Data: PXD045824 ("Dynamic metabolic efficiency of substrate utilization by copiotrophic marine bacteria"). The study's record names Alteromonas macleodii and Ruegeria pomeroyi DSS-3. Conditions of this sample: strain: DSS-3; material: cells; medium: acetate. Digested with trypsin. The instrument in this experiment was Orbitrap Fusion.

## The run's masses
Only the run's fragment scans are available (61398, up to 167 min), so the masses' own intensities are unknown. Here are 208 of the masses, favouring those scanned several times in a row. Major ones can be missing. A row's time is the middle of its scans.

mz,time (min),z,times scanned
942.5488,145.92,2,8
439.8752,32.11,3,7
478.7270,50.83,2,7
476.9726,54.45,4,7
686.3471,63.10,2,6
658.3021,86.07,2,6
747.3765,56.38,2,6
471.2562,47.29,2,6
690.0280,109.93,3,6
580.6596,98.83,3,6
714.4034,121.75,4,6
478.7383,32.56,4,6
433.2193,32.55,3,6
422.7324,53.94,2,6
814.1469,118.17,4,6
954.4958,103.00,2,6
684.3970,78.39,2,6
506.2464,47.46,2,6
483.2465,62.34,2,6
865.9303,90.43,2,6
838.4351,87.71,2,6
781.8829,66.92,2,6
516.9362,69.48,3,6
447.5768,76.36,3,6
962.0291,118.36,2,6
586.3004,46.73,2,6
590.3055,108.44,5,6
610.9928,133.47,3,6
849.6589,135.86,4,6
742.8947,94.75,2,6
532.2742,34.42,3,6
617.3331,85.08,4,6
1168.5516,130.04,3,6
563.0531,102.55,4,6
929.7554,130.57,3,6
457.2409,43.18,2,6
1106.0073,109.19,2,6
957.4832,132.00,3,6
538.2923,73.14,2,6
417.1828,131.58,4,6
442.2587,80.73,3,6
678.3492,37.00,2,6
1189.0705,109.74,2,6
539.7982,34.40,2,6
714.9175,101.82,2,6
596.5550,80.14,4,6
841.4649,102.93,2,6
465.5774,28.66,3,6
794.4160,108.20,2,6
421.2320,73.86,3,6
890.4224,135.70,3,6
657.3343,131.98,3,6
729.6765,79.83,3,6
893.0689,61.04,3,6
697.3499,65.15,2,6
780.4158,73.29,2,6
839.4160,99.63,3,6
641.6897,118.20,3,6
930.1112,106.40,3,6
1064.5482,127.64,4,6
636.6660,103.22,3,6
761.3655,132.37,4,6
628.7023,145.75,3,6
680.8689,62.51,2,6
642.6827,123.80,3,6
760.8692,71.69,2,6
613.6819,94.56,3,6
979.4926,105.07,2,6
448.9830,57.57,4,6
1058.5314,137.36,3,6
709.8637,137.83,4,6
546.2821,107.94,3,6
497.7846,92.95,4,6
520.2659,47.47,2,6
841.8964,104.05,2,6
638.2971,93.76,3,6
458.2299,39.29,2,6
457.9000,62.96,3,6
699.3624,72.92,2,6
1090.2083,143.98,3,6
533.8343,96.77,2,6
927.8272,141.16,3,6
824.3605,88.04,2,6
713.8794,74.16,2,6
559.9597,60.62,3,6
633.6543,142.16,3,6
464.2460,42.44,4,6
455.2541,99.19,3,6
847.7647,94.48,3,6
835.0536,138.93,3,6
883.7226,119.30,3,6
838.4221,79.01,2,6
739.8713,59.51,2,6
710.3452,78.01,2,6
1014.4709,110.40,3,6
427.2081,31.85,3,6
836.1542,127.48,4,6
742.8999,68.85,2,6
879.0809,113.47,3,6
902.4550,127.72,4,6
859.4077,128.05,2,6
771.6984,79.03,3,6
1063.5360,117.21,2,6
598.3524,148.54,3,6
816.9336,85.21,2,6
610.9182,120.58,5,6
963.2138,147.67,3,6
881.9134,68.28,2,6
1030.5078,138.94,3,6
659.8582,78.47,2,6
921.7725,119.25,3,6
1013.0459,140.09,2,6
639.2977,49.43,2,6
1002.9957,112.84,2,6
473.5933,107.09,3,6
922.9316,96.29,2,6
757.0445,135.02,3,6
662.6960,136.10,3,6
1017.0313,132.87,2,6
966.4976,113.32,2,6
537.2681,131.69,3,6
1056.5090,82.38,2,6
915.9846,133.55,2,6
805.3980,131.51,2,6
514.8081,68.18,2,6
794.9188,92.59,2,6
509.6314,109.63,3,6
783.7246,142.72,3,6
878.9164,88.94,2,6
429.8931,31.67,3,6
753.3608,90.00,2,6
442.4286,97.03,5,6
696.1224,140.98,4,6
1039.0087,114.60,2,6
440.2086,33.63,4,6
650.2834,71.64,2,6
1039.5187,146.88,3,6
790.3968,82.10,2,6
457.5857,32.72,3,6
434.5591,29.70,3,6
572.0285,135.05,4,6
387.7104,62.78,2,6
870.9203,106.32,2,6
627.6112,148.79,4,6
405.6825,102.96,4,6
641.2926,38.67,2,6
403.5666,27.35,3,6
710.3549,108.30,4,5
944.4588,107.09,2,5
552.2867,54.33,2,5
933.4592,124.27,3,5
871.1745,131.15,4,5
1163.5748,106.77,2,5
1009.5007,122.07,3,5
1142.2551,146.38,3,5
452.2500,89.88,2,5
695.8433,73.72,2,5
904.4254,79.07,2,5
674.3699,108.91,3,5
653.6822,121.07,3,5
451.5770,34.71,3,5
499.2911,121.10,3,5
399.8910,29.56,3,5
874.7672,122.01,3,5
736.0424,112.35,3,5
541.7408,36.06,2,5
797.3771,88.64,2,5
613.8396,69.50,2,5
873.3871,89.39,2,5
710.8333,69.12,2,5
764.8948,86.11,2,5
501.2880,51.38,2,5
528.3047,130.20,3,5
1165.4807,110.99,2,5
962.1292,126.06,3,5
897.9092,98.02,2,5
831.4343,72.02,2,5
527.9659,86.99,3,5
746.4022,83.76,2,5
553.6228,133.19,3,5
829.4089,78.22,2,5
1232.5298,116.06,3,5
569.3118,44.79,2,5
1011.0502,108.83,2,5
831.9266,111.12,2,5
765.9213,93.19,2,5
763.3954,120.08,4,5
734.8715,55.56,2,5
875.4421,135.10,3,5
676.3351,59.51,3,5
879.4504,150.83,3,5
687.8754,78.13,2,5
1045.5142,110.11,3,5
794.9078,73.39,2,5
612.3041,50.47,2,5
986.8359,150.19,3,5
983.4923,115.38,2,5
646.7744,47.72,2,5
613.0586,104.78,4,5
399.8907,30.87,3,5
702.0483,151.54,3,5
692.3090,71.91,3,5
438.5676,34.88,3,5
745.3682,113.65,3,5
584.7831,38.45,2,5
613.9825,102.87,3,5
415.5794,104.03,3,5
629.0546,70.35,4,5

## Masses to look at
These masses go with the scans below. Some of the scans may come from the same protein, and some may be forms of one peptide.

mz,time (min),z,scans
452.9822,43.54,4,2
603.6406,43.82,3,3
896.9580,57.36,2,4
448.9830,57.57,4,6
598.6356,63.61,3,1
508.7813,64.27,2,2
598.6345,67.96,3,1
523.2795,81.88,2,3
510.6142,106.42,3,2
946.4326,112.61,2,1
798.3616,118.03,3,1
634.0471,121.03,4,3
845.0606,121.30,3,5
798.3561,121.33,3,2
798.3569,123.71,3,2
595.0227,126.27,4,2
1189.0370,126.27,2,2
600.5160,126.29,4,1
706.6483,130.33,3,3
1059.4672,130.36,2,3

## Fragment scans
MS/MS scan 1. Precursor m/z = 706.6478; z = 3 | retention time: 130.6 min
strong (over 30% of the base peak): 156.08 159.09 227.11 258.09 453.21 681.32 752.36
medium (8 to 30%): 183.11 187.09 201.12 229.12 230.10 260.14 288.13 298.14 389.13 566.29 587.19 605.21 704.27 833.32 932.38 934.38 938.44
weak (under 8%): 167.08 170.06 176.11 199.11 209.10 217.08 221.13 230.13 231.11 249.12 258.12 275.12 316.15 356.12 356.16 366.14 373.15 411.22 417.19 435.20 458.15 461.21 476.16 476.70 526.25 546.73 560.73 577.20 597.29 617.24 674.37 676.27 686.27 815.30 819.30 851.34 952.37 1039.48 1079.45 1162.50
Explained peaks:
- 156.08: y1 +H
- 227.11: y2 +A
- 453.21: y4 +PE
- 566.29: y5 +L
- 681.32: y6 +D
- 752.36: y7 +A
- 938.44: y8 +W
- 1039.48: y9 +T
- 229.12: b2 +LD
- 617.24: b5 +PC(cam)M
- 704.27: b6 +S
- 833.32: b7 +E
- 932.38: b8 +V
- 1079.45: b9 +F
- 209.10: y2-H2O
- 435.20: y4-H2O
- 686.27: b6-H2O
- 815.30: b7-H2O
- 201.12: a2
- 217.08: internal SE
- 221.13: internal FT-CO
- 230.10: internal PC(cam)-CO
- 230.13: internal WA-CO
- 231.11: internal FT-H2O
- 249.12: internal FT
- 258.09: internal PC(cam)
- 258.12: internal WA
- 260.14: internal TW-CO
- 288.13: internal TW
- 298.14: internal PEA
- 316.15: internal SEV
- 389.13: internal PC(cam)M
- 411.22: internal LPEA
- 476.16: internal PC(cam)MS
- 605.21: internal PC(cam)MSE
- 159.09: immonium W
Putative IDs:
  LDPC(cam)MSEVFTWADLPEAH (0.99)

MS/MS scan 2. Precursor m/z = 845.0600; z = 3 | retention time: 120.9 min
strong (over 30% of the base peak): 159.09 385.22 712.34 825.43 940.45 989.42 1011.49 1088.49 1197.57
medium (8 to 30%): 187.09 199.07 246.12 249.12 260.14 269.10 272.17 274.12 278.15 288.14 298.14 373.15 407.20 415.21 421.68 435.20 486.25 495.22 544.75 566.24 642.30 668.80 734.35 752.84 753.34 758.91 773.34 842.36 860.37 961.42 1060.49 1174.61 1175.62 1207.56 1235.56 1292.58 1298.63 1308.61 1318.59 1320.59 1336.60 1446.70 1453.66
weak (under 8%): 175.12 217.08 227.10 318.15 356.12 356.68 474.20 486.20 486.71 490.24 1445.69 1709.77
Explained peaks:
- 278.15: y2 +MK
- 415.21: y3 +H
- 486.25: y4 +A
- 712.34: y6 +PE
- 356.68: y6 2+
- 825.43: y7 +L
- 940.45: y8 +D
- 1011.49: y9 +A
- 1197.57: y10 +W
- 1298.63: y11 +T
- 1445.69: y12 +F
- 385.22: b3 +RLD
- 642.30: b5 +PC(cam)
- 773.34: b6 +M
- 860.37: b7 +S
- 989.42: b8 +E
- 495.22: b8 2+
- 1088.49: b9 +V
- 544.75: b9 2+
- 1235.56: b10 +F
- 1336.60: b11 +T
- 668.80: b11 2+
- 842.36: b7-H2O
- 421.68: b7-H2O 2+
- 1318.59: b11-H2O
- 752.84: b12-H2O 2+
- 961.42: a8
- 1060.49: a9
- 1207.56: a10
- 1308.61: a11
- 199.07: internal SE-H2O
- 217.08: internal SE
- 227.10: internal PE
- 249.12: internal FT
- 260.14: internal TW-CO
- 269.10: internal HM
- 288.14: internal TW
- 298.14: internal PEA
- 373.15: internal WAD
- 435.20: internal PEAH
- 474.20: internal TWAD
- 486.20: internal LDPC(cam)
- 566.24: internal PEAHM
- 159.09: immonium W
- 753.34: b12-H2O 2+ M+1
- 1446.70: y12 M+1
Putative IDs:
  RLDPC(cam)MSEVFTWADLPEAHMK (0.99)

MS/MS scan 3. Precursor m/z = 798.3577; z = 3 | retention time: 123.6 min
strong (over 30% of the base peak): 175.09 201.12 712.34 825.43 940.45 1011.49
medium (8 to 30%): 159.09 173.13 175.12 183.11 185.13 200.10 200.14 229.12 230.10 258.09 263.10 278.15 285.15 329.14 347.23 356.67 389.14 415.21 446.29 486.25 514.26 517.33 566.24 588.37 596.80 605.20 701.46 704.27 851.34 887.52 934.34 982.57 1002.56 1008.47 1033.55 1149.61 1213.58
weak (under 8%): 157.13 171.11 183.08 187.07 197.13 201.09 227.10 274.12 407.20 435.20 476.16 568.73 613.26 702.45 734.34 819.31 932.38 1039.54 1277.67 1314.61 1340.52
Relative to scan 2, this peptide measures about 140.11 Da lighter. Shared peaks include scan 2's y2, y3, y4, y6, y6 2+, y7, y8 and y9.
Explained peaks:
- 278.15: y2 +MK
- 415.21: y3 +H
- 486.25: y4 +A
- 712.34: y6 +PE
- 356.67: y6 2+
- 825.43: y7 +L
- 940.45: y8 +D
- 1011.49: y9 +A
- 1213.58: y10 +W(ox)
- 1314.61: y11 +T
- 229.12: b2 +LD
- 704.27: b6
- 932.38: b8 +EV
- 201.12: a2
- 435.20: internal PEAH
- 476.16: internal PC(cam)MS
- 566.24: internal PEAHM
- 605.20: internal PC(cam)MSE
- 159.09: immonium W
Putative IDs:
  LDPC(cam)MSEVFTW(ox)ADLPEAHMK (0.80)
  LDPC(cam)M(ox)SEVFTWADLPEAHMK (0.20)
Probable second peptide in the scan: SLQNALEAQASGAFDGEIAAVTVK, charge 3, m/z 797.41; its peaks: y3 347.23, y4 446.29, b5 514.26, y5 517.33, y6 588.37, y7 701.46, y9 887.52, y11 1149.61, y13 1277.67

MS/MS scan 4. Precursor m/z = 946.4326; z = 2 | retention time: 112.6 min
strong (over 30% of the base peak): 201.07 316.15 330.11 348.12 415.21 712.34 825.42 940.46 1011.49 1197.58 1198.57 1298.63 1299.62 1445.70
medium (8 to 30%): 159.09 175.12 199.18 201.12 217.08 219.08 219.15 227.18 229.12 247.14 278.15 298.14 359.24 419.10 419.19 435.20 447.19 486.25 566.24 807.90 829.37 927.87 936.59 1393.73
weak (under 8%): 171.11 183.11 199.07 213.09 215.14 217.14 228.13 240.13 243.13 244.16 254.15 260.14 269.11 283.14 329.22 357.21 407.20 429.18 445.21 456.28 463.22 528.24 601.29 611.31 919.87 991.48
Compared with scan 2, the neutral mass is about 641.31 Da lighter. Shared peaks include scan 2's y4, y6, y7, y8, y9, y10, y11 and y12.
Explained peaks:
- 278.15: y2 +MK
- 415.21: y3 +H
- 486.25: y4 +A
- 712.34: y6 +PE
- 825.42: y7 +L
- 940.46: y8 +D
- 1011.49: y9 +A
- 1197.58: y10 +W
- 1298.63: y11 +T
- 1445.70: y12 +F
- 219.08: b2 +MS
- 348.12: b3 +E
- 447.19: b4 +V
- 260.14: y2-H2O
- 201.07: b2-H2O
- 330.11: b3-H2O
- 429.18: b4-H2O
- 419.19: a4
- 199.07: internal SE-H2O
- 201.12: internal EV-CO
- 217.08: internal SE
- 219.15: internal VF-CO
- 229.12: internal EV
- 247.14: internal VF
- 269.11: internal HM
- 298.14: internal PEA
- 316.15: internal SEV
- 435.20: internal FTW
- 463.22: internal SEVF
- 566.24: internal PEAHM
- 159.09: immonium W
Putative IDs:
  MSEVFTWADLPEAHMK (0.99)

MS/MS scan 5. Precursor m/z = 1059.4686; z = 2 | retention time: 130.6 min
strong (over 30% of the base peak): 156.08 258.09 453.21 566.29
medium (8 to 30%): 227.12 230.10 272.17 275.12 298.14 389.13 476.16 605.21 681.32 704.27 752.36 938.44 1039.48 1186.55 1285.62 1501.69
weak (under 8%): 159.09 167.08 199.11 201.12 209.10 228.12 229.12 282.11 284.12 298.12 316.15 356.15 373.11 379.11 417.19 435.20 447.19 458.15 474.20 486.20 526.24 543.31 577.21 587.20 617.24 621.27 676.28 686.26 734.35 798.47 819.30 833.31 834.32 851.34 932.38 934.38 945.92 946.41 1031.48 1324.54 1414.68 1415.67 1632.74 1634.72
The same neutral mass as scan 1, at another charge and at about the same time. The peaks in common include scan 1's y1, y2, y4, y5, y6, y7, y8 and y9.
Explained peaks:
- 156.08: y1 +H
- 227.12: y2 +A
- 356.15: y3 +E
- 453.21: y4 +P
- 566.29: y5 +L
- 681.32: y6 +D
- 752.36: y7 +A
- 938.44: y8 +W
- 1039.48: y9 +T
- 1186.55: y10 +F
- 1285.62: y11 +V
- 1501.69: y13 +SE
- 1632.74: y14 +M
- 229.12: b2 +LD
- 486.20: b4 +PC(cam)
- 617.24: b5 +M
- 704.27: b6 +S
- 833.31: b7 +E
- 932.38: b8 +V
- 209.10: y2-H2O
- 435.20: y4-H2O
- 734.35: y7-H2O
- 686.26: b6-H2O
- 201.12: a2
- 676.28: a6
- 230.10: internal PC(cam)-CO
- 258.09: internal PC(cam)
- 298.14: internal PEA
- 316.15: internal SEV
- 379.11: internal C(cam)MS
- 389.13: internal PC(cam)M
- 447.19: internal MSEV
- 476.16: internal PC(cam)MS
- 605.21: internal PC(cam)MSE
- 159.09: immonium W
Putative IDs:
  LDPC(cam)MSEVFTWADLPEAH (0.99)

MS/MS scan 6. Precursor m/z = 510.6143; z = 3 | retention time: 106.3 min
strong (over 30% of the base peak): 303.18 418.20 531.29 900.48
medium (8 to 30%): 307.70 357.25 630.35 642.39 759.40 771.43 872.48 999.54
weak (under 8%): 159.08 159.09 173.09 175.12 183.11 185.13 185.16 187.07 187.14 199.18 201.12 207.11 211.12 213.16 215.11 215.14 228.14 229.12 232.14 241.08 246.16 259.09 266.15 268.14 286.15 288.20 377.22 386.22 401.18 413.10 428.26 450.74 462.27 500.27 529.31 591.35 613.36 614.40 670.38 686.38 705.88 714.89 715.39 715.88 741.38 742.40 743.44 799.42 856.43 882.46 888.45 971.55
Explained peaks:
- 232.14: y2 +RG
- 303.18: y3 +A
- 418.20: y4 +D
- 531.29: y5 +L
- 266.15: y5 2+
- 630.35: y6 +V
- 759.40: y7 +E
- 686.38: y12 2+
- 714.89: y13 2+ +G
- 159.08: b2 +TG
- 428.26: b4 +LR
- 529.31: b5 +T
- 642.39: b6 +L
- 771.43: b7 +E
- 386.22: b7 2+
- 900.48: b8 +E
- 450.74: b8 2+
- 999.54: b9 +V
- 500.27: b9 2+
- 215.11: y2-NH3
- 286.15: y3-NH3
- 401.18: y4-NH3
- 705.88: y13-H2O 2+
- 377.22: b7-H2O 2+
- 882.46: b8-H2O
- 743.44: a7
- 872.48: a8
- 971.55: a9
- 185.16: internal VL-CO
- 187.07: internal DA
- 187.14: internal TL-CO
- 201.12: internal EV-CO
- 213.16: internal VL
- 215.14: internal TL
- 228.14: internal AR
- 229.12: internal EV
- 241.08: internal EE-H2O
- 259.09: internal EE
- 715.39: y13 2+ M+1
Putative IDs:
  TGLRTLEEVLDARG (0.99)

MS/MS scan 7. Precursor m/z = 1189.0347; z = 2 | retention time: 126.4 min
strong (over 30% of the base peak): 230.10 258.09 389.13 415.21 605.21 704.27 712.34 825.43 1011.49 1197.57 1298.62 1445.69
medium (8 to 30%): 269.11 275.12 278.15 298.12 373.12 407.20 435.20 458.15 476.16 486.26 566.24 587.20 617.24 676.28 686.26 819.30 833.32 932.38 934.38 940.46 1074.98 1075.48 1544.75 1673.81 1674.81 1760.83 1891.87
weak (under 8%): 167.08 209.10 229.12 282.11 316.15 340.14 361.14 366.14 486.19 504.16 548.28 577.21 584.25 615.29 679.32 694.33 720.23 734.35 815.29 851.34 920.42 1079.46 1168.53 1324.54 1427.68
Relative to scan 2, the neutral mass is about 156.10 Da lighter. Recurring here: that scan's y3, y6, y7, y8, y9, y10, y11 and y12. Shifted by that mass: scan 2's b3 to 229.12 (b2 here), b6 to 617.24 (b5 here), b7 to 704.27 (b6 here), b8 to 833.32 (b7 here), b9 to 932.38 (b8 here).
Explained peaks:
- 278.15: y2 +MK
- 415.21: y3 +H
- 615.29: y5 +EA
- 712.34: y6 +P
- 825.43: y7 +L
- 940.46: y8 +D
- 1011.49: y9 +A
- 1197.57: y10 +W
- 1298.62: y11 +T
- 1445.69: y12 +F
- 1544.75: y13 +V
- 1760.83: y15 +SE
- 1891.87: y16 +M
- 1074.98: y18 2+ +PC(cam)
- 229.12: b2 +LD
- 617.24: b5 +PC(cam)M
- 704.27: b6 +S
- 833.32: b7 +E
- 932.38: b8 +V
- 1079.46: b9 +F
- 694.33: y6-H2O
- 1427.68: y12-H2O
- 686.26: b6-H2O
- 676.28: a6
- 209.10: internal AH
- 230.10: internal PC(cam)-CO
- 258.09: internal PC(cam)
- 269.11: internal HM
- 316.15: internal SEV
- 340.14: internal AHM
- 373.12: internal DPC(cam)
- 389.13: internal PC(cam)M
- 435.20: internal FTW
- 476.16: internal PC(cam)MS
- 504.16: internal DPC(cam)M
- 566.24: internal PEAHM
- 605.21: internal PC(cam)MSE
- 1075.48: y18 2+ M+1
Putative IDs:
  LDPC(cam)MSEVFTWADLPEAHMK (0.99)

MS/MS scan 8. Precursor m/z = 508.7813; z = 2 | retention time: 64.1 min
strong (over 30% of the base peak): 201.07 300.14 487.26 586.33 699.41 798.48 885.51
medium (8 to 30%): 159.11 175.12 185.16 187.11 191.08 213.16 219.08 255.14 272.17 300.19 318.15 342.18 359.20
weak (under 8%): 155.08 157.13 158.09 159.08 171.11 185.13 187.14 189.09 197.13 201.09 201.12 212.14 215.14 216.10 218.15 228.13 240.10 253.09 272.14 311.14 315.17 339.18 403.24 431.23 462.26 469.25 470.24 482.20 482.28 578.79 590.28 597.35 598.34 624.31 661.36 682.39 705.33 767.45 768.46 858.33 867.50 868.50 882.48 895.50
Explained peaks:
- 175.12: y1 +R
- 272.17: y2 +P
- 359.20: y3 +S
- 487.26: y4 +Q
- 586.33: y5 +V
- 699.41: y6 +L
- 798.48: y7 +V
- 885.51: y8 +S
- 219.08: b2 +MS
- 318.15: b3 +V
- 431.23: b4 +L
- 158.09: y1-NH3
- 255.14: y2-NH3
- 342.18: y3-NH3
- 469.25: y4-H2O
- 470.24: y4-NH3
- 682.39: y6-NH3
- 867.50: y8-H2O
- 868.50: y8-NH3
- 201.07: b2-H2O
- 300.14: b3-H2O
- 191.08: a2
- 403.24: a4
- 159.11: internal SV-CO
- 185.16: internal VL-CO
- 187.11: internal SV
- 213.16: internal VL
- 216.10: internal QS
- 228.13: internal VQ
- 300.19: internal SVL
- 315.17: internal VQS
Putative IDs:
  MSVLVQSPR (0.99)

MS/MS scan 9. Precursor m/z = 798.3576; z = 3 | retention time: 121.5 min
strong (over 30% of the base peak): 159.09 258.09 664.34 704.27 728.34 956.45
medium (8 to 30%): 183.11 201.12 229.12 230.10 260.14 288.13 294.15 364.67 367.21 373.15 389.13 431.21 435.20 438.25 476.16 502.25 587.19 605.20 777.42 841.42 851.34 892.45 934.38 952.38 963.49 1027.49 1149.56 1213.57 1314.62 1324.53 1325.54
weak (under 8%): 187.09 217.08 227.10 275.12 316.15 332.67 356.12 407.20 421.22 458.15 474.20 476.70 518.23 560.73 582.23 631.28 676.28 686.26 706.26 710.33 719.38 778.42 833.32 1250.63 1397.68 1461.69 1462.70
Relative to scan 7, this peptide measures about 16.00 Da heavier. Shared peaks include that scan's b2, b6 and b7. Shifted by that mass: scan 7's y2 to 294.15, y3 to 431.21, y5 to 631.28, y6 to 728.34, y7 to 841.42.
Explained peaks:
- 294.15: y2 +M(ox)K
- 431.21: y3 +H
- 502.25: y4 +A
- 631.28: y5 +E
- 316.15: y5 2+
- 728.34: y6 +P
- 364.67: y6 2+
- 841.42: y7 +L
- 421.22: y7 2+
- 956.45: y8 +D
- 1027.49: y9 +A
- 1213.57: y10 +W
- 1314.62: y11 +T
- 1461.69: y12 +F
- 229.12: b2 +LD
- 704.27: b6
- 833.32: b7 +E
- 367.21: y3-CH4SO
- 438.25: y4-CH4SO
- 664.34: y6-CH4SO
- 710.33: y6-H2O
- 332.67: y6-CH4SO 2+
- 777.42: y7-CH4SO
- 892.45: y8-CH4SO
- 963.49: y9-CH4SO
- 1149.56: y10-CH4SO
- 1397.68: y12-CH4SO
- 686.26: b6-H2O
- 201.12: a2
- 676.28: a6
- 217.08: internal SE
- 227.10: internal PE
- 230.10: internal PC(cam)-CO
- 258.09: internal PC(cam)
- 260.14: internal TW-CO
- 288.13: internal TW
- 389.13: internal PC(cam)M
- 435.20: internal PEAH
- 474.20: internal TWAD
- 476.16: internal PC(cam)MS
- 582.23: internal PEAHM(ox)
- 605.20: internal PC(cam)MSE
- 159.09: immonium W
- 1462.70: y12 M+1
Putative IDs:
  LDPC(cam)MSEVFTWADLPEAHM(ox)K (0.99)

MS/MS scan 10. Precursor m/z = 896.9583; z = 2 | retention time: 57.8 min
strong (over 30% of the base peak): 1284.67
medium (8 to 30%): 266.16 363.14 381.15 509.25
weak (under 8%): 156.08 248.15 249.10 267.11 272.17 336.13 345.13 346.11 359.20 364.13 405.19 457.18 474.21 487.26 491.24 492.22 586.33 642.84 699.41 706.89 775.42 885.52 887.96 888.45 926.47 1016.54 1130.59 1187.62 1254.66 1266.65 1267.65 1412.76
Relative to scan 8, the neutral mass is about 776.35 Da heavier. Shared peaks include scan 8's y2, y3, y4, y5, y6 and y8.
Explained peaks:
- 272.17: y2 +PR
- 359.20: y3 +S
- 487.26: y4 +Q
- 586.33: y5 +V
- 699.41: y6 +L
- 885.52: y8 +SV
- 1016.54: y9 +M
- 1130.59: y10 +N
- 1187.62: y11 +G
- 1284.67: y12 +P
- 642.84: y12 2+
- 1412.76: y13 +K
- 706.89: y13 2+
- 775.42: y14 2+ +H
- 381.15: b3 +NEH
- 509.25: b4 +K
- 1266.65: y12-H2O
- 1267.65: y12-NH3
- 363.14: b3-H2O
- 364.13: b3-NH3
- 491.24: b4-H2O
- 492.22: b4-NH3
- 887.96: parent-H2O 2+
- 888.45: parent-NH3 2+
- 249.10: internal EH-H2O
- 266.16: internal HK
- 267.11: internal EH
Putative IDs:
  NEHKPGNMSVLVQSPR (0.99)

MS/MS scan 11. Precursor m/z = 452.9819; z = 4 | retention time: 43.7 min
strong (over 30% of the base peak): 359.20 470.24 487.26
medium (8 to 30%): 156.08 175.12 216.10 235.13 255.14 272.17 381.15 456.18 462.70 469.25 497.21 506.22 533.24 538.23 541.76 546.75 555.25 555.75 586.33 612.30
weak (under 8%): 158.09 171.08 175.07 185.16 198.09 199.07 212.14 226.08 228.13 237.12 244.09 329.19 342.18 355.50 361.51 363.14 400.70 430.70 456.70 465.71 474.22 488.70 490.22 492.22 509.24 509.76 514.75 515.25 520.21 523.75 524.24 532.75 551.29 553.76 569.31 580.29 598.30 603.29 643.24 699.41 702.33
Against scan 10, the neutral mass is about 16.00 Da heavier. The peaks in common include that scan's b3, b4, y2, y3, y4, y5 and y6.
Explained peaks:
- 175.12: y1 +R
- 272.17: y2 +P
- 359.20: y3 +S
- 487.26: y4 +Q
- 586.33: y5 +V
- 699.41: y6 +L
- 244.09: b2 +NE
- 381.15: b3 +H
- 509.24: b4 +K
- 462.70: b8 2+
- 506.22: b9 2+ +S
- 555.75: b10 2+ +V
- 612.30: b11 2+ +L
- 158.09: y1-NH3
- 255.14: y2-NH3
- 342.18: y3-NH3
- 469.25: y4-H2O
- 470.24: y4-NH3
- 235.13: y4-H2O 2+
- 569.31: y5-NH3
- 226.08: b2-H2O
- 363.14: b3-H2O
- 492.22: b4-NH3
- 497.21: b9-H2O 2+
- 546.75: b10-H2O 2+
- 603.29: b11-H2O 2+
- 216.10: a2
- 228.13: internal VQ
Putative IDs:
  NEHKPGNM(ox)SVLVQSPR (0.98)

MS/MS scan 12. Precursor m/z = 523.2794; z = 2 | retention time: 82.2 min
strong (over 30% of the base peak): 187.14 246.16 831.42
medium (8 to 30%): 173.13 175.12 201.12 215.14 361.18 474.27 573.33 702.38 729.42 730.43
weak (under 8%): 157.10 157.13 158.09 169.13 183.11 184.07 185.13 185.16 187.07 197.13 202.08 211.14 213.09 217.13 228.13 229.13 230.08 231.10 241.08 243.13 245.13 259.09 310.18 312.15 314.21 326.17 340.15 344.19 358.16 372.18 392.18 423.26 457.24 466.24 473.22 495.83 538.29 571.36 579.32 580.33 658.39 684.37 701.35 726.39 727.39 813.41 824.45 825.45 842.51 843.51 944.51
Explained peaks:
- 175.12: y1 +R
- 246.16: y2 +A
- 361.18: y3 +D
- 474.27: y4 +L
- 573.33: y5 +V
- 702.38: y6 +E
- 831.42: y7 +E
- 944.51: y8 +L
- 215.14: b2 +TL
- 473.22: b4 +EE
- 158.09: y1-NH3
- 229.13: y2-NH3
- 457.24: y4-NH3
- 684.37: y6-H2O
- 813.41: y7-H2O
- 197.13: b2-H2O
- 326.17: b3-H2O
- 187.14: a2
- 187.07: internal DA
- 231.10: internal EE-CO
- 241.08: internal EE-H2O
- 243.13: internal LE
- 259.09: internal EE
- 340.15: internal EEV-H2O
- 358.16: internal EEV
- 372.18: internal LEE
Putative IDs:
  TLEEVLDAR (0.99)

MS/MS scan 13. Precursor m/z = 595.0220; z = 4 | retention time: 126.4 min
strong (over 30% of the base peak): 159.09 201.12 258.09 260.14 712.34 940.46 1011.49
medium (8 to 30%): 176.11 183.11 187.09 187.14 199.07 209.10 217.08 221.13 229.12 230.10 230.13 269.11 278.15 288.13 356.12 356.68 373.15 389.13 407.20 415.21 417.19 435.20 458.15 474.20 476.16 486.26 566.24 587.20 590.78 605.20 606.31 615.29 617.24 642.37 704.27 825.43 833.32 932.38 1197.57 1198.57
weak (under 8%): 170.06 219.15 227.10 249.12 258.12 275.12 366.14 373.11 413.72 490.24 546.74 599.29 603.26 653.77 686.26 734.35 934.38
The same neutral mass as scan 7, at another charge and at about the same time. Recurring here: that scan's y2, y3, y5, y6, y7, y8, y9 and y10.
Explained peaks:
- 278.15: y2 +MK
- 415.21: y3 +H
- 615.29: y5 +EA
- 712.34: y6 +P
- 356.68: y6 2+
- 825.43: y7 +L
- 940.46: y8 +D
- 1011.49: y9 +A
- 1197.57: y10 +W
- 599.29: y10 2+
- 229.12: b2 +LD
- 617.24: b5 +PC(cam)M
- 704.27: b6 +S
- 833.32: b7 +E
- 932.38: b8 +V
- 686.26: b6-H2O
- 201.12: a2
- 199.07: internal SE-H2O
- 209.10: internal AH
- 217.08: internal SE
- 221.13: internal FT-CO
- 227.10: internal PE
- 230.10: internal PC(cam)-CO
- 230.13: internal WA-CO
- 249.12: internal FT
- 258.09: internal PC(cam)
- 258.12: internal WA
- 260.14: internal TW-CO
- 269.11: internal HM
- 288.13: internal TW
- 373.11: internal DPC(cam)
- 389.13: internal PC(cam)M
- 417.19: internal FTW-H2O
- 435.20: internal FTW
- 474.20: internal TWAD
- 476.16: internal PC(cam)MS
- 566.24: internal PEAHM
- 605.20: internal PC(cam)MSE
- 159.09: immonium W
- 1198.57: y10 M+1
Putative IDs:
  LDPC(cam)MSEVFTWADLPEAHMK (0.99)

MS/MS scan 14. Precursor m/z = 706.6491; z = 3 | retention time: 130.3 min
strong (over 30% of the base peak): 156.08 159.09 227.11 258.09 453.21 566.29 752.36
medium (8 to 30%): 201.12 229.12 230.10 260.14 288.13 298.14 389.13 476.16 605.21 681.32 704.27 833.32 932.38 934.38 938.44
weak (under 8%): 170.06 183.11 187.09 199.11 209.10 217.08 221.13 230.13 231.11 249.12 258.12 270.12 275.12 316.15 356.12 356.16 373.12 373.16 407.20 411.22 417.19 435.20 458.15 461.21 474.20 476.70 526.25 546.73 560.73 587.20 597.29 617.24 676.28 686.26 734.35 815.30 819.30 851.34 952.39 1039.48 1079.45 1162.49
Same neutral mass as scan 5, at another charge and at about the same time. The peaks in common include scan 5's y2, y3, y4, y5, y6, y7, y8 and y9.
Explained peaks:
- 156.08: y1 +H
- 227.11: y2 +A
- 356.16: y3 +E
- 453.21: y4 +P
- 566.29: y5 +L
- 681.32: y6 +D
- 752.36: y7 +A
- 938.44: y8 +W
- 1039.48: y9 +T
- 229.12: b2 +LD
- 617.24: b5 +PC(cam)M
- 704.27: b6 +S
- 833.32: b7 +E
- 932.38: b8 +V
- 1079.45: b9 +F
- 209.10: y2-H2O
- 435.20: y4-H2O
- 734.35: y7-H2O
- 686.26: b6-H2O
- 815.30: b7-H2O
- 1162.49: b10-H2O
- 201.12: a2
- 676.28: a6
- 217.08: internal SE
- 221.13: internal FT-CO
- 230.10: internal PC(cam)-CO
- 230.13: internal WA-CO
- 231.11: internal FT-H2O
- 249.12: internal FT
- 258.09: internal PC(cam)
- 258.12: internal WA
- 260.14: internal TW-CO
- 270.12: internal TW-H2O
- 288.13: internal TW
- 298.14: internal PEA
- 316.15: internal SEV
- 373.12: internal DPC(cam)
- 389.13: internal PC(cam)M
- 411.22: internal LPEA
- 474.20: internal TWAD
- 476.16: internal PC(cam)MS
- 605.21: internal PC(cam)MSE
- 159.09: immonium W
Putative IDs:
  LDPC(cam)MSEVFTWADLPEAH (0.99)

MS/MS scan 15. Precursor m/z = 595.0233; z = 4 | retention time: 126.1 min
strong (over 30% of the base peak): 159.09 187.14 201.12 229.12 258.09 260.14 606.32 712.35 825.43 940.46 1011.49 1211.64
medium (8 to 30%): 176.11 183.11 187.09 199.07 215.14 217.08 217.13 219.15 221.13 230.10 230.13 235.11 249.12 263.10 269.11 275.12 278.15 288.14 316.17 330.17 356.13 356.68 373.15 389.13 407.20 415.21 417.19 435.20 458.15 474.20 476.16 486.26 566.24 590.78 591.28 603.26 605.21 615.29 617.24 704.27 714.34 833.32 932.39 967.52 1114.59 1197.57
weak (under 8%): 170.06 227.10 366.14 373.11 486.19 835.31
The same precursor as scan 13 and at about the same time. Shared peaks include scan 13's y3, y5, y6, y6 2+, y7, y8, y9 and y10.
Explained peaks:
- 278.15: y2 +MK
- 415.21: y3 +H
- 615.29: y5 +EA
- 712.35: y6 +P
- 356.68: y6 2+
- 825.43: y7 +L
- 940.46: y8 +D
- 1011.49: y9 +A
- 1197.57: y10 +W
- 229.12: b2 +LD
- 617.24: b5 +PC(cam)M
- 704.27: b6 +S
- 833.32: b7 +E
- 932.39: b8 +V
- 590.78: y10-NH3 2+
- 714.34: y12-H2O 2+
- 201.12: a2
- 199.07: internal SE-H2O
- 217.08: internal SE
- 221.13: internal FT-CO
- 227.10: internal PE
- 230.10: internal PC(cam)-CO
- 249.12: internal FT
- 258.09: internal PC(cam)
- 260.14: internal TW-CO
- 269.11: internal HM
- 288.14: internal TW
- 373.15: internal WAD
- 389.13: internal PC(cam)M
- 417.19: internal FTW-H2O
- 435.20: internal FTW
- 474.20: internal TWAD
- 476.16: internal PC(cam)MS
- 566.24: internal PEAHM
- 605.21: internal PC(cam)MSE
- 159.09: immonium W
- 591.28: y10-NH3 2+ M+1
Putative IDs:
  LDPC(cam)MSEVFTWADLPEAHMK (0.99)

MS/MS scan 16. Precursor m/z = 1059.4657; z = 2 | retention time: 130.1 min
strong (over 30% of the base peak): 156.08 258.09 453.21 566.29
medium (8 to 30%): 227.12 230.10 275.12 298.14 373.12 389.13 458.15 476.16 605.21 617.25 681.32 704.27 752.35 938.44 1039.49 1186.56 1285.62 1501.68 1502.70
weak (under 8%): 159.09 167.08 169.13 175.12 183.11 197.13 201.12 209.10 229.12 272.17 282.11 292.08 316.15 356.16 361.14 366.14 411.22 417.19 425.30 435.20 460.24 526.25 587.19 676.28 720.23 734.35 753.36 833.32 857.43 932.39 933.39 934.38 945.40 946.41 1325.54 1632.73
The same neutral mass as scan 1, at another charge. The peaks in common include that scan's y1, y2, y4, y5, y6, y7, y8 and y9.
Explained peaks:
- 156.08: y1 +H
- 227.12: y2 +A
- 356.16: y3 +E
- 453.21: y4 +P
- 566.29: y5 +L
- 681.32: y6 +D
- 752.35: y7 +A
- 938.44: y8 +W
- 1039.49: y9 +T
- 1186.56: y10 +F
- 1285.62: y11 +V
- 1501.68: y13 +SE
- 1632.73: y14 +M
- 945.40: y16 2+ +PC(cam)
- 229.12: b2 +LD
- 617.25: b5 +PC(cam)M
- 704.27: b6 +S
- 833.32: b7 +E
- 932.39: b8 +V
- 209.10: y2-H2O
- 435.20: y4-H2O
- 734.35: y7-H2O
- 201.12: a2
- 676.28: a6
- 230.10: internal PC(cam)-CO
- 258.09: internal PC(cam)
- 292.08: internal C(cam)M
- 298.14: internal PEA
- 316.15: internal SEV
- 373.12: internal DPC(cam)
- 389.13: internal PC(cam)M
- 411.22: internal LPEA
- 476.16: internal PC(cam)MS
- 605.21: internal PC(cam)MSE
- 159.09: immonium W
- 933.39: b8 M+1
Putative IDs:
  LDPC(cam)MSEVFTWADLPEAH (0.99)

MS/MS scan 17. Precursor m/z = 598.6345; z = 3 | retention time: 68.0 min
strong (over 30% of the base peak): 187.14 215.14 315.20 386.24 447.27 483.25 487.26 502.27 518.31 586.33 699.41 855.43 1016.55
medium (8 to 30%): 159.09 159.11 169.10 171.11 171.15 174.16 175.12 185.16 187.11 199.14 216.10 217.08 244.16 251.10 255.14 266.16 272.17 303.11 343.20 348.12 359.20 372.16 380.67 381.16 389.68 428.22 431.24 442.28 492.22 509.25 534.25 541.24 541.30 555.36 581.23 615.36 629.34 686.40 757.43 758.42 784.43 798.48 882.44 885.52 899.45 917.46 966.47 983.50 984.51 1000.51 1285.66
Compared with scan 10, the neutral mass is about 0.98 Da heavier. Recurring here: scan 10's b4, y2, y3, y4, y5, y6, y8 and y9. Shifted by that mass: that scan's y12 to 1285.66.
Explained peaks:
- 175.12: y1 +R
- 272.17: y2 +P
- 359.20: y3 +S
- 487.26: y4 +Q
- 586.33: y5 +V
- 699.41: y6 +L
- 798.48: y7 +V
- 885.52: y8 +S
- 1016.55: y9 +M
- 1285.66: y12 +PGN(deam)
- 509.25: b4
- 389.68: b7 2+ +PGN(deam)
- 255.14: y2-NH3
- 492.22: b4-NH3
- 380.67: b7-H2O 2+
- 216.10: a2
Putative IDs:
  NEHKPGN(deam)MSVLVQSPR (0.95)

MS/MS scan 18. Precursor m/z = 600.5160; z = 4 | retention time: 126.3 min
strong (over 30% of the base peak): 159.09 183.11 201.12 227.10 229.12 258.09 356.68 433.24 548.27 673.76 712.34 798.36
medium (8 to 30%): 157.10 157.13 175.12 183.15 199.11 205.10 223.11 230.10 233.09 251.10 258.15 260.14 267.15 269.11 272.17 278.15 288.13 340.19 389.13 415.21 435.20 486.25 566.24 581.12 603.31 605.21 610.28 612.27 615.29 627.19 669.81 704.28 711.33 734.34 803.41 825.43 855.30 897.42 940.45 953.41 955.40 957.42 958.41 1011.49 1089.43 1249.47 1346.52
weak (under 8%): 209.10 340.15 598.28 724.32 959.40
Against scan 15, the neutral mass is about 21.97 Da heavier. Shared peaks include that scan's y2, y3, y5, y6, y6 2+, y7, y8 and y9. Shifted by that mass: scan 15's b7 to 855.30.
Explained peaks:
- 278.15: y2 +MK
- 415.21: y3 +H
- 486.25: y4 +A
- 615.29: y5 +E
- 712.34: y6 +P
- 356.68: y6 2+
- 825.43: y7 +L
- 940.45: y8 +D
- 1011.49: y9 +A
- 724.32: y18 3+
- 229.12: b2 +LD
- 704.28: b6
- 855.30: b7 +E(na)
- 201.12: a2
- 340.19: internal LPE
- 389.13: internal PC(cam)M
- 435.20: internal PEAH
- 566.24: internal PEAHM
- 627.19: internal PC(cam)MSE(na)
- 159.09: immonium W
Putative IDs:
  LDPC(cam)MSEVFTWADLPEAHMK + a sodium ion in place of a proton (+21.982 Da) (site open) (0.90)

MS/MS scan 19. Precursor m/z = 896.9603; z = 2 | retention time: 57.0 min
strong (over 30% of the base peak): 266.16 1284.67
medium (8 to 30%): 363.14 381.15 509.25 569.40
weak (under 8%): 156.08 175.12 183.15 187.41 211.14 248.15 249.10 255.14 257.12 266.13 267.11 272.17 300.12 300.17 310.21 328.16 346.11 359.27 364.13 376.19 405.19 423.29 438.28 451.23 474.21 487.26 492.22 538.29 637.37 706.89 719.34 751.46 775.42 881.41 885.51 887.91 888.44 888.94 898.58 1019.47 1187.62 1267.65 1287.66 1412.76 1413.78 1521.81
Same precursor as scan 10. Shared peaks include scan 10's y2, y4, y8, y11, y12, y13, y13 2+ and y14 2+.
Explained peaks:
- 175.12: y1 +R
- 272.17: y2 +P
- 487.26: y4 +QS
- 885.51: y8
- 1187.62: y11 +GNM
- 1284.67: y12 +P
- 1412.76: y13 +K
- 706.89: y13 2+
- 775.42: y14 2+ +H
- 381.15: b3 +NEH
- 509.25: b4 +K
- 255.14: y2-NH3
- 1267.65: y12-NH3
- 363.14: b3-H2O
- 492.22: b4-NH3
- 888.44: parent-NH3 2+
- 249.10: internal EH-H2O
- 266.16: internal HK
- 267.11: internal EH
- 888.94: parent-NH3 2+ M+1
Putative IDs:
  NEHKPGNMSVLVQSPR (0.99)

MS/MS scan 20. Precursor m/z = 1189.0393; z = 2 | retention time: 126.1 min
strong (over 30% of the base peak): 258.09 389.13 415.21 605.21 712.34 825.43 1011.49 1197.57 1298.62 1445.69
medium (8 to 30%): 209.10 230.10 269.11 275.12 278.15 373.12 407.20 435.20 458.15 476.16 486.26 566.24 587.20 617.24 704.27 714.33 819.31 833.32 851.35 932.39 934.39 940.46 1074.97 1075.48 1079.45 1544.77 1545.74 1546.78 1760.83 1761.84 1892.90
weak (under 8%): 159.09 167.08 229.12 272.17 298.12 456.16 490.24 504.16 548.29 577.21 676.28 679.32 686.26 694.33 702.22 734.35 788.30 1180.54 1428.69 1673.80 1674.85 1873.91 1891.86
The same neutral mass as scan 15, in a different charge state and at about the same time. Shared peaks include that scan's b8, y2, y3, y6, y7, y8, y9 and y10.
Explained peaks:
- 278.15: y2 +MK
- 415.21: y3 +H
- 486.26: y4 +A
- 712.34: y6 +PE
- 825.43: y7 +L
- 940.46: y8 +D
- 1011.49: y9 +A
- 1197.57: y10 +W
- 1298.62: y11 +T
- 1445.69: y12 +F
- 1544.77: y13 +V
- 1673.80: y14 +E
- 1760.83: y15 +S
- 1074.97: y18 2+ +PC(cam)M
- 229.12: b2 +LD
- 617.24: b5 +PC(cam)M
- 704.27: b6 +S
- 833.32: b7 +E
- 932.39: b8 +V
- 1079.45: b9 +F
- 694.33: y6-H2O
- 714.33: y12-H2O 2+
- 686.26: b6-H2O
- 676.28: a6
- 209.10: internal AH
- 230.10: internal PC(cam)-CO
- 258.09: internal PC(cam)
- 269.11: internal HM
- 373.12: internal DPC(cam)
- 389.13: internal PC(cam)M
- 435.20: internal FTW
- 476.16: internal PC(cam)MS
- 504.16: internal DPC(cam)M
- 566.24: internal PEAHM
- 605.21: internal PC(cam)MSE
- 159.09: immonium W
- 1075.48: y18 2+ M+1
Putative IDs:
  LDPC(cam)MSEVFTWADLPEAHMK (0.99)

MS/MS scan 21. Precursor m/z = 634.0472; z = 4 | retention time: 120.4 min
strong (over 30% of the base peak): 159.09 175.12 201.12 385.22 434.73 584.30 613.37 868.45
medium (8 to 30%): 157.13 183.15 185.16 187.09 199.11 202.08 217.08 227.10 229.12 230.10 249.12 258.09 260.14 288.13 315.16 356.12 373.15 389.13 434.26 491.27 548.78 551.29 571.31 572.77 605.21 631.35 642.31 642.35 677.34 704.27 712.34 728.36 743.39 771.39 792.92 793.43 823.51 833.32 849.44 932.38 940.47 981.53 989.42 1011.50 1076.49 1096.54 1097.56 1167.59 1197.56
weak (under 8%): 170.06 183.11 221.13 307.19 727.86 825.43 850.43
Same neutral mass and time as scan 2, whose b3, b5, b8, y6, y7, y8, y9 and y10 recur. So this is probably the same peptide, though this scan can't settle it alone.
Explained peaks: no ion series assigned
Putative IDs: no confident match

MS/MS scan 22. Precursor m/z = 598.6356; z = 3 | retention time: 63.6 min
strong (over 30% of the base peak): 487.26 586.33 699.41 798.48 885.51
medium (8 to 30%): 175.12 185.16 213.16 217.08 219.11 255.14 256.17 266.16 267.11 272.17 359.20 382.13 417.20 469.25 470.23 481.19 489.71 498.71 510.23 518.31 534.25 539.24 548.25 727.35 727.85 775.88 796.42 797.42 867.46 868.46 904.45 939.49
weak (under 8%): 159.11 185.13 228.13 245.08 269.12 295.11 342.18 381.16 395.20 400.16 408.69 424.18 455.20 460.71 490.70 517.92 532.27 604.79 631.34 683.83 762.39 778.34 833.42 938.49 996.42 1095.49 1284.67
Same precursor as scan 17, but 4 min earlier. A modification may sit on another residue here, which would move the fragments between the two sites. Recurring here: that scan's y1, y2, y3, y4, y5, y6, y7 and y8.
Explained peaks:
- 175.12: y1 +R
- 272.17: y2 +P
- 359.20: y3 +S
- 487.26: y4 +Q
- 586.33: y5 +V
- 699.41: y6 +L
- 798.48: y7 +V
- 885.51: y8 +S
- 1284.67: y12
- 245.08: b2 +N(deam)E
- 382.13: b3 +H
- 510.23: b4 +K
- 778.34: b7 +PGN
- 455.20: b8 2+ +M
- 996.42: b9 +S
- 498.71: b9 2+
- 1095.49: b10 +V
- 548.25: b10 2+
- 604.79: b11 2+ +L
- 255.14: y2-NH3
- 342.18: y3-NH3
- 469.25: y4-H2O
- 470.23: y4-NH3
- 381.16: b7-NH3 2+
- 489.71: b9-H2O 2+
- 539.24: b10-H2O 2+
- 217.08: a2
- 185.16: internal VL-CO
- 213.16: internal VL
- 228.13: internal VQ
- 266.16: internal HK
- 269.12: internal PGN
- 395.20: internal EHK
- 400.16: internal PGNM
Putative IDs:
  N(deam)EHKPGNMSVLVQSPR (0.95)

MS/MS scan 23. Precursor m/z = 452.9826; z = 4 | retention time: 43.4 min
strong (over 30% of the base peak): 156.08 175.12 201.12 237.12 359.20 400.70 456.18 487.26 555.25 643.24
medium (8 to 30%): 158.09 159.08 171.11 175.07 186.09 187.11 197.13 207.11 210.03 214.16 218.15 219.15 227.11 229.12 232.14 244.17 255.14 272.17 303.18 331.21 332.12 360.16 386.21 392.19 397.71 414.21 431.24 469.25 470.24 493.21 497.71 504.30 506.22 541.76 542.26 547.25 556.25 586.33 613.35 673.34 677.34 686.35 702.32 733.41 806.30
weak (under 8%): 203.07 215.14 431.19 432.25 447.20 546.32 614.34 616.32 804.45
The same precursor as scan 11 and at about the same time. Recurring here: that scan's b9 2+, y1, y2, y3, y4 and y5.
Explained peaks:
- 175.12: y1 +R
- 272.17: y2 +P
- 359.20: y3 +S
- 487.26: y4 +Q
- 586.33: y5 +V
- 506.22: b9 2+
- 158.09: y1-NH3
- 255.14: y2-NH3
- 469.25: y4-H2O
- 470.24: y4-NH3
- 497.71: b9-NH3 2+
Putative IDs:
  NEHKPGNM(ox)SVLVQSPR (0.90)

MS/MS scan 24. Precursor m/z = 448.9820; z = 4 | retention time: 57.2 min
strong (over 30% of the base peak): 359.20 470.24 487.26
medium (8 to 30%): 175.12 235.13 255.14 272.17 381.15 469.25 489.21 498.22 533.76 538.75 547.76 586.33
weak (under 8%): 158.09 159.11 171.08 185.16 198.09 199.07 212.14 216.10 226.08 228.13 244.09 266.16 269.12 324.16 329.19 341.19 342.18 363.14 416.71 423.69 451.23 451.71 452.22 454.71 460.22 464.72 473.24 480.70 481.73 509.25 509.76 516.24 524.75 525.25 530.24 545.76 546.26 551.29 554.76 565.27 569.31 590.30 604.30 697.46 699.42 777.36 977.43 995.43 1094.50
The same neutral mass as scan 10, at another charge. The peaks in common include scan 10's b3, b4, y2, y3, y4, y5 and y6.
Explained peaks:
- 175.12: y1 +R
- 272.17: y2 +P
- 359.20: y3 +S
- 487.26: y4 +Q
- 586.33: y5 +V
- 699.42: y6 +L
- 244.09: b2 +NE
- 381.15: b3 +H
- 509.25: b4 +K
- 777.36: b7 +PGN
- 454.71: b8 2+ +M
- 995.43: b9 +S
- 498.22: b9 2+
- 1094.50: b10 +V
- 547.76: b10 2+
- 604.30: b11 2+ +L
- 158.09: y1-NH3
- 255.14: y2-NH3
- 341.19: y3-H2O
- 342.18: y3-NH3
- 469.25: y4-H2O
- 470.24: y4-NH3
- 235.13: y4-H2O 2+
- 569.31: y5-NH3
- 226.08: b2-H2O
- 363.14: b3-H2O
- 977.43: b9-H2O
- 489.21: b9-H2O 2+
- 538.75: b10-H2O 2+
- 216.10: a2
- 228.13: internal VQ
- 266.16: internal HK
- 269.12: internal PGN
Putative IDs:
  NEHKPGNMSVLVQSPR (0.99)

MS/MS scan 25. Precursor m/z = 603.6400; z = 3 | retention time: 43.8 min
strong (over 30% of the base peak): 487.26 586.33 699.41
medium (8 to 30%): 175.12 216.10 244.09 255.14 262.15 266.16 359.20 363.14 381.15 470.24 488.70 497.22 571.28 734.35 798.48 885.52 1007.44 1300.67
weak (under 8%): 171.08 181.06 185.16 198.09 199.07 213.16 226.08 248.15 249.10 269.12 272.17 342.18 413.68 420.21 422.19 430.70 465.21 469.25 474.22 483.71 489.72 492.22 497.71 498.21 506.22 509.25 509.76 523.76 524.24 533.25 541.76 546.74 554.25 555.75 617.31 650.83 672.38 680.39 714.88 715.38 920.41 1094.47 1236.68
Same neutral mass as scan 11, in a different charge state and at about the same time. The peaks in common include scan 11's b9 2+, b10 2+, y1, y2, y3, y4, y5 and y6.
Explained peaks:
- 175.12: y1 +R
- 272.17: y2 +P
- 359.20: y3 +S
- 487.26: y4 +Q
- 586.33: y5 +V
- 699.41: y6 +L
- 798.48: y7 +V
- 885.52: y8 +S
- 1300.67: y12
- 650.83: y12 2+
- 714.88: y13 2+ +K
- 244.09: b2 +NE
- 381.15: b3 +H
- 509.25: b4 +K
- 506.22: b9 2+
- 555.75: b10 2+ +V
- 255.14: y2-NH3
- 342.18: y3-NH3
- 469.25: y4-H2O
- 470.24: y4-NH3
- 1236.68: y12-CH4SO
- 226.08: b2-H2O
- 363.14: b3-H2O
- 492.22: b4-NH3
- 497.22: b9-H2O 2+
- 497.71: b9-NH3 2+
- 216.10: a2
- 185.16: internal VL-CO
- 213.16: internal VL
- 266.16: internal HK
- 269.12: internal PGN
- 498.21: b9-NH3 2+ M+1
- 715.38: y13 2+ M+1
Putative IDs:
  NEHKPGNM(ox)SVLVQSPR (0.98)
Probable second peptide in the scan: ISSGEYPPDSR, charge 2, m/z 604.28; its peaks: y2 262.15, y5 571.28, y6 734.35, y8 920.41, y9 1007.44, y10 1094.47

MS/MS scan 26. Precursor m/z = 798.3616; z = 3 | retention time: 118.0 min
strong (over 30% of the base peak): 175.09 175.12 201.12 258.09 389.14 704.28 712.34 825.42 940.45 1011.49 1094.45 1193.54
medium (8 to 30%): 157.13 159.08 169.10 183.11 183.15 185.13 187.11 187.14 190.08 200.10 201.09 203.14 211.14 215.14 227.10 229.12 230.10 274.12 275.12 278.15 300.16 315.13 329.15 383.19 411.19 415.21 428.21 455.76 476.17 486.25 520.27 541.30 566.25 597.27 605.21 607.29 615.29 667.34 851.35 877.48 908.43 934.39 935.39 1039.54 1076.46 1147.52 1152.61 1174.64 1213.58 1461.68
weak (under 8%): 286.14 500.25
Same precursor as scan 9, but 3 min earlier. A modification may sit on another residue here, which would move the fragments between the two sites. The peaks in common include that scan's b2, b6, y10 and y12.
Explained peaks:
- 278.15: y2 +MK
- 415.21: y3 +H
- 486.25: y4 +A
- 615.29: y5 +E
- 712.34: y6 +P
- 825.42: y7 +L
- 940.45: y8 +D
- 1011.49: y9 +A
- 1213.58: y10 +W(ox)
- 607.29: y10 2+
- 1461.68: y12 +FT
- 229.12: b2 +LD
- 704.28: b6
- 201.12: a2
- 300.16: internal ADL
- 476.17: internal PC(cam)MS
- 605.21: internal PC(cam)MSE
Putative IDs:
  LDPC(cam)MSEVFTW(ox)ADLPEAHMK (0.80)
  LDPC(cam)M(ox)SEVFTWADLPEAHMK (0.20)

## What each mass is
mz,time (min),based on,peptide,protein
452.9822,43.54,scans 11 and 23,NEHKPGNM(ox)SVLVQSPR,ccrA
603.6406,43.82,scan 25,NEHKPGNM(ox)SVLVQSPR,ccrA
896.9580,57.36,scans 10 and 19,NEHKPGNMSVLVQSPR,ccrA
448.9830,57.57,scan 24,NEHKPGNMSVLVQSPR,ccrA
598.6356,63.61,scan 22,N(deam)EHKPGNMSVLVQSPR,ccrA
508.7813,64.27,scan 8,MSVLVQSPR,ccrA
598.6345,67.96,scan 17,NEHKPGN(deam)MSVLVQSPR,ccrA
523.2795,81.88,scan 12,TLEEVLDAR,ccrA
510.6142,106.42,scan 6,TGLRTLEEVLDARG,ccrA
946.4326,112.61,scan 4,MSEVFTWADLPEAHMK,ccrA
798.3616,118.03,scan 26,LDPC(cam)MSEVFTW(ox)ADLPEAHMK (site uncertain),ccrA
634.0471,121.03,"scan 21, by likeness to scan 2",RLDPC(cam)MSEVFTWADLPEAHMK,ccrA
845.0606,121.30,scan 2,RLDPC(cam)MSEVFTWADLPEAHMK,ccrA
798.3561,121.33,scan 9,LDPC(cam)MSEVFTWADLPEAHM(ox)K,ccrA
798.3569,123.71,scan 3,LDPC(cam)MSEVFTW(ox)ADLPEAHMK (site uncertain),ccrA
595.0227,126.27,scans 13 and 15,LDPC(cam)MSEVFTWADLPEAHMK,ccrA
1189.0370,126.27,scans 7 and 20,LDPC(cam)MSEVFTWADLPEAHMK,ccrA
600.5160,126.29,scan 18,"LDPC(cam)MSEVFTWADLPEAHMK, carrying a sodium ion in place of a proton (+21.982 Da) at an undetermined site",ccrA
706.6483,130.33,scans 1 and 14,LDPC(cam)MSEVFTWADLPEAH,ccrA
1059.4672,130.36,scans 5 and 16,LDPC(cam)MSEVFTWADLPEAH,ccrA

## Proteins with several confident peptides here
- Scans 1, 2, 3, 4, 5, 6, 7, 8, 9, 10, 11, 12, 13, 14, 15, 16, 17, 18, 19, 20, 22, 23, 24, 25 and 26: 8 peptides of Crotonyl-CoA reductase (ccrA, Q5LXF6). These scans cover residues 375-395 and 399-428 of its 428 residues.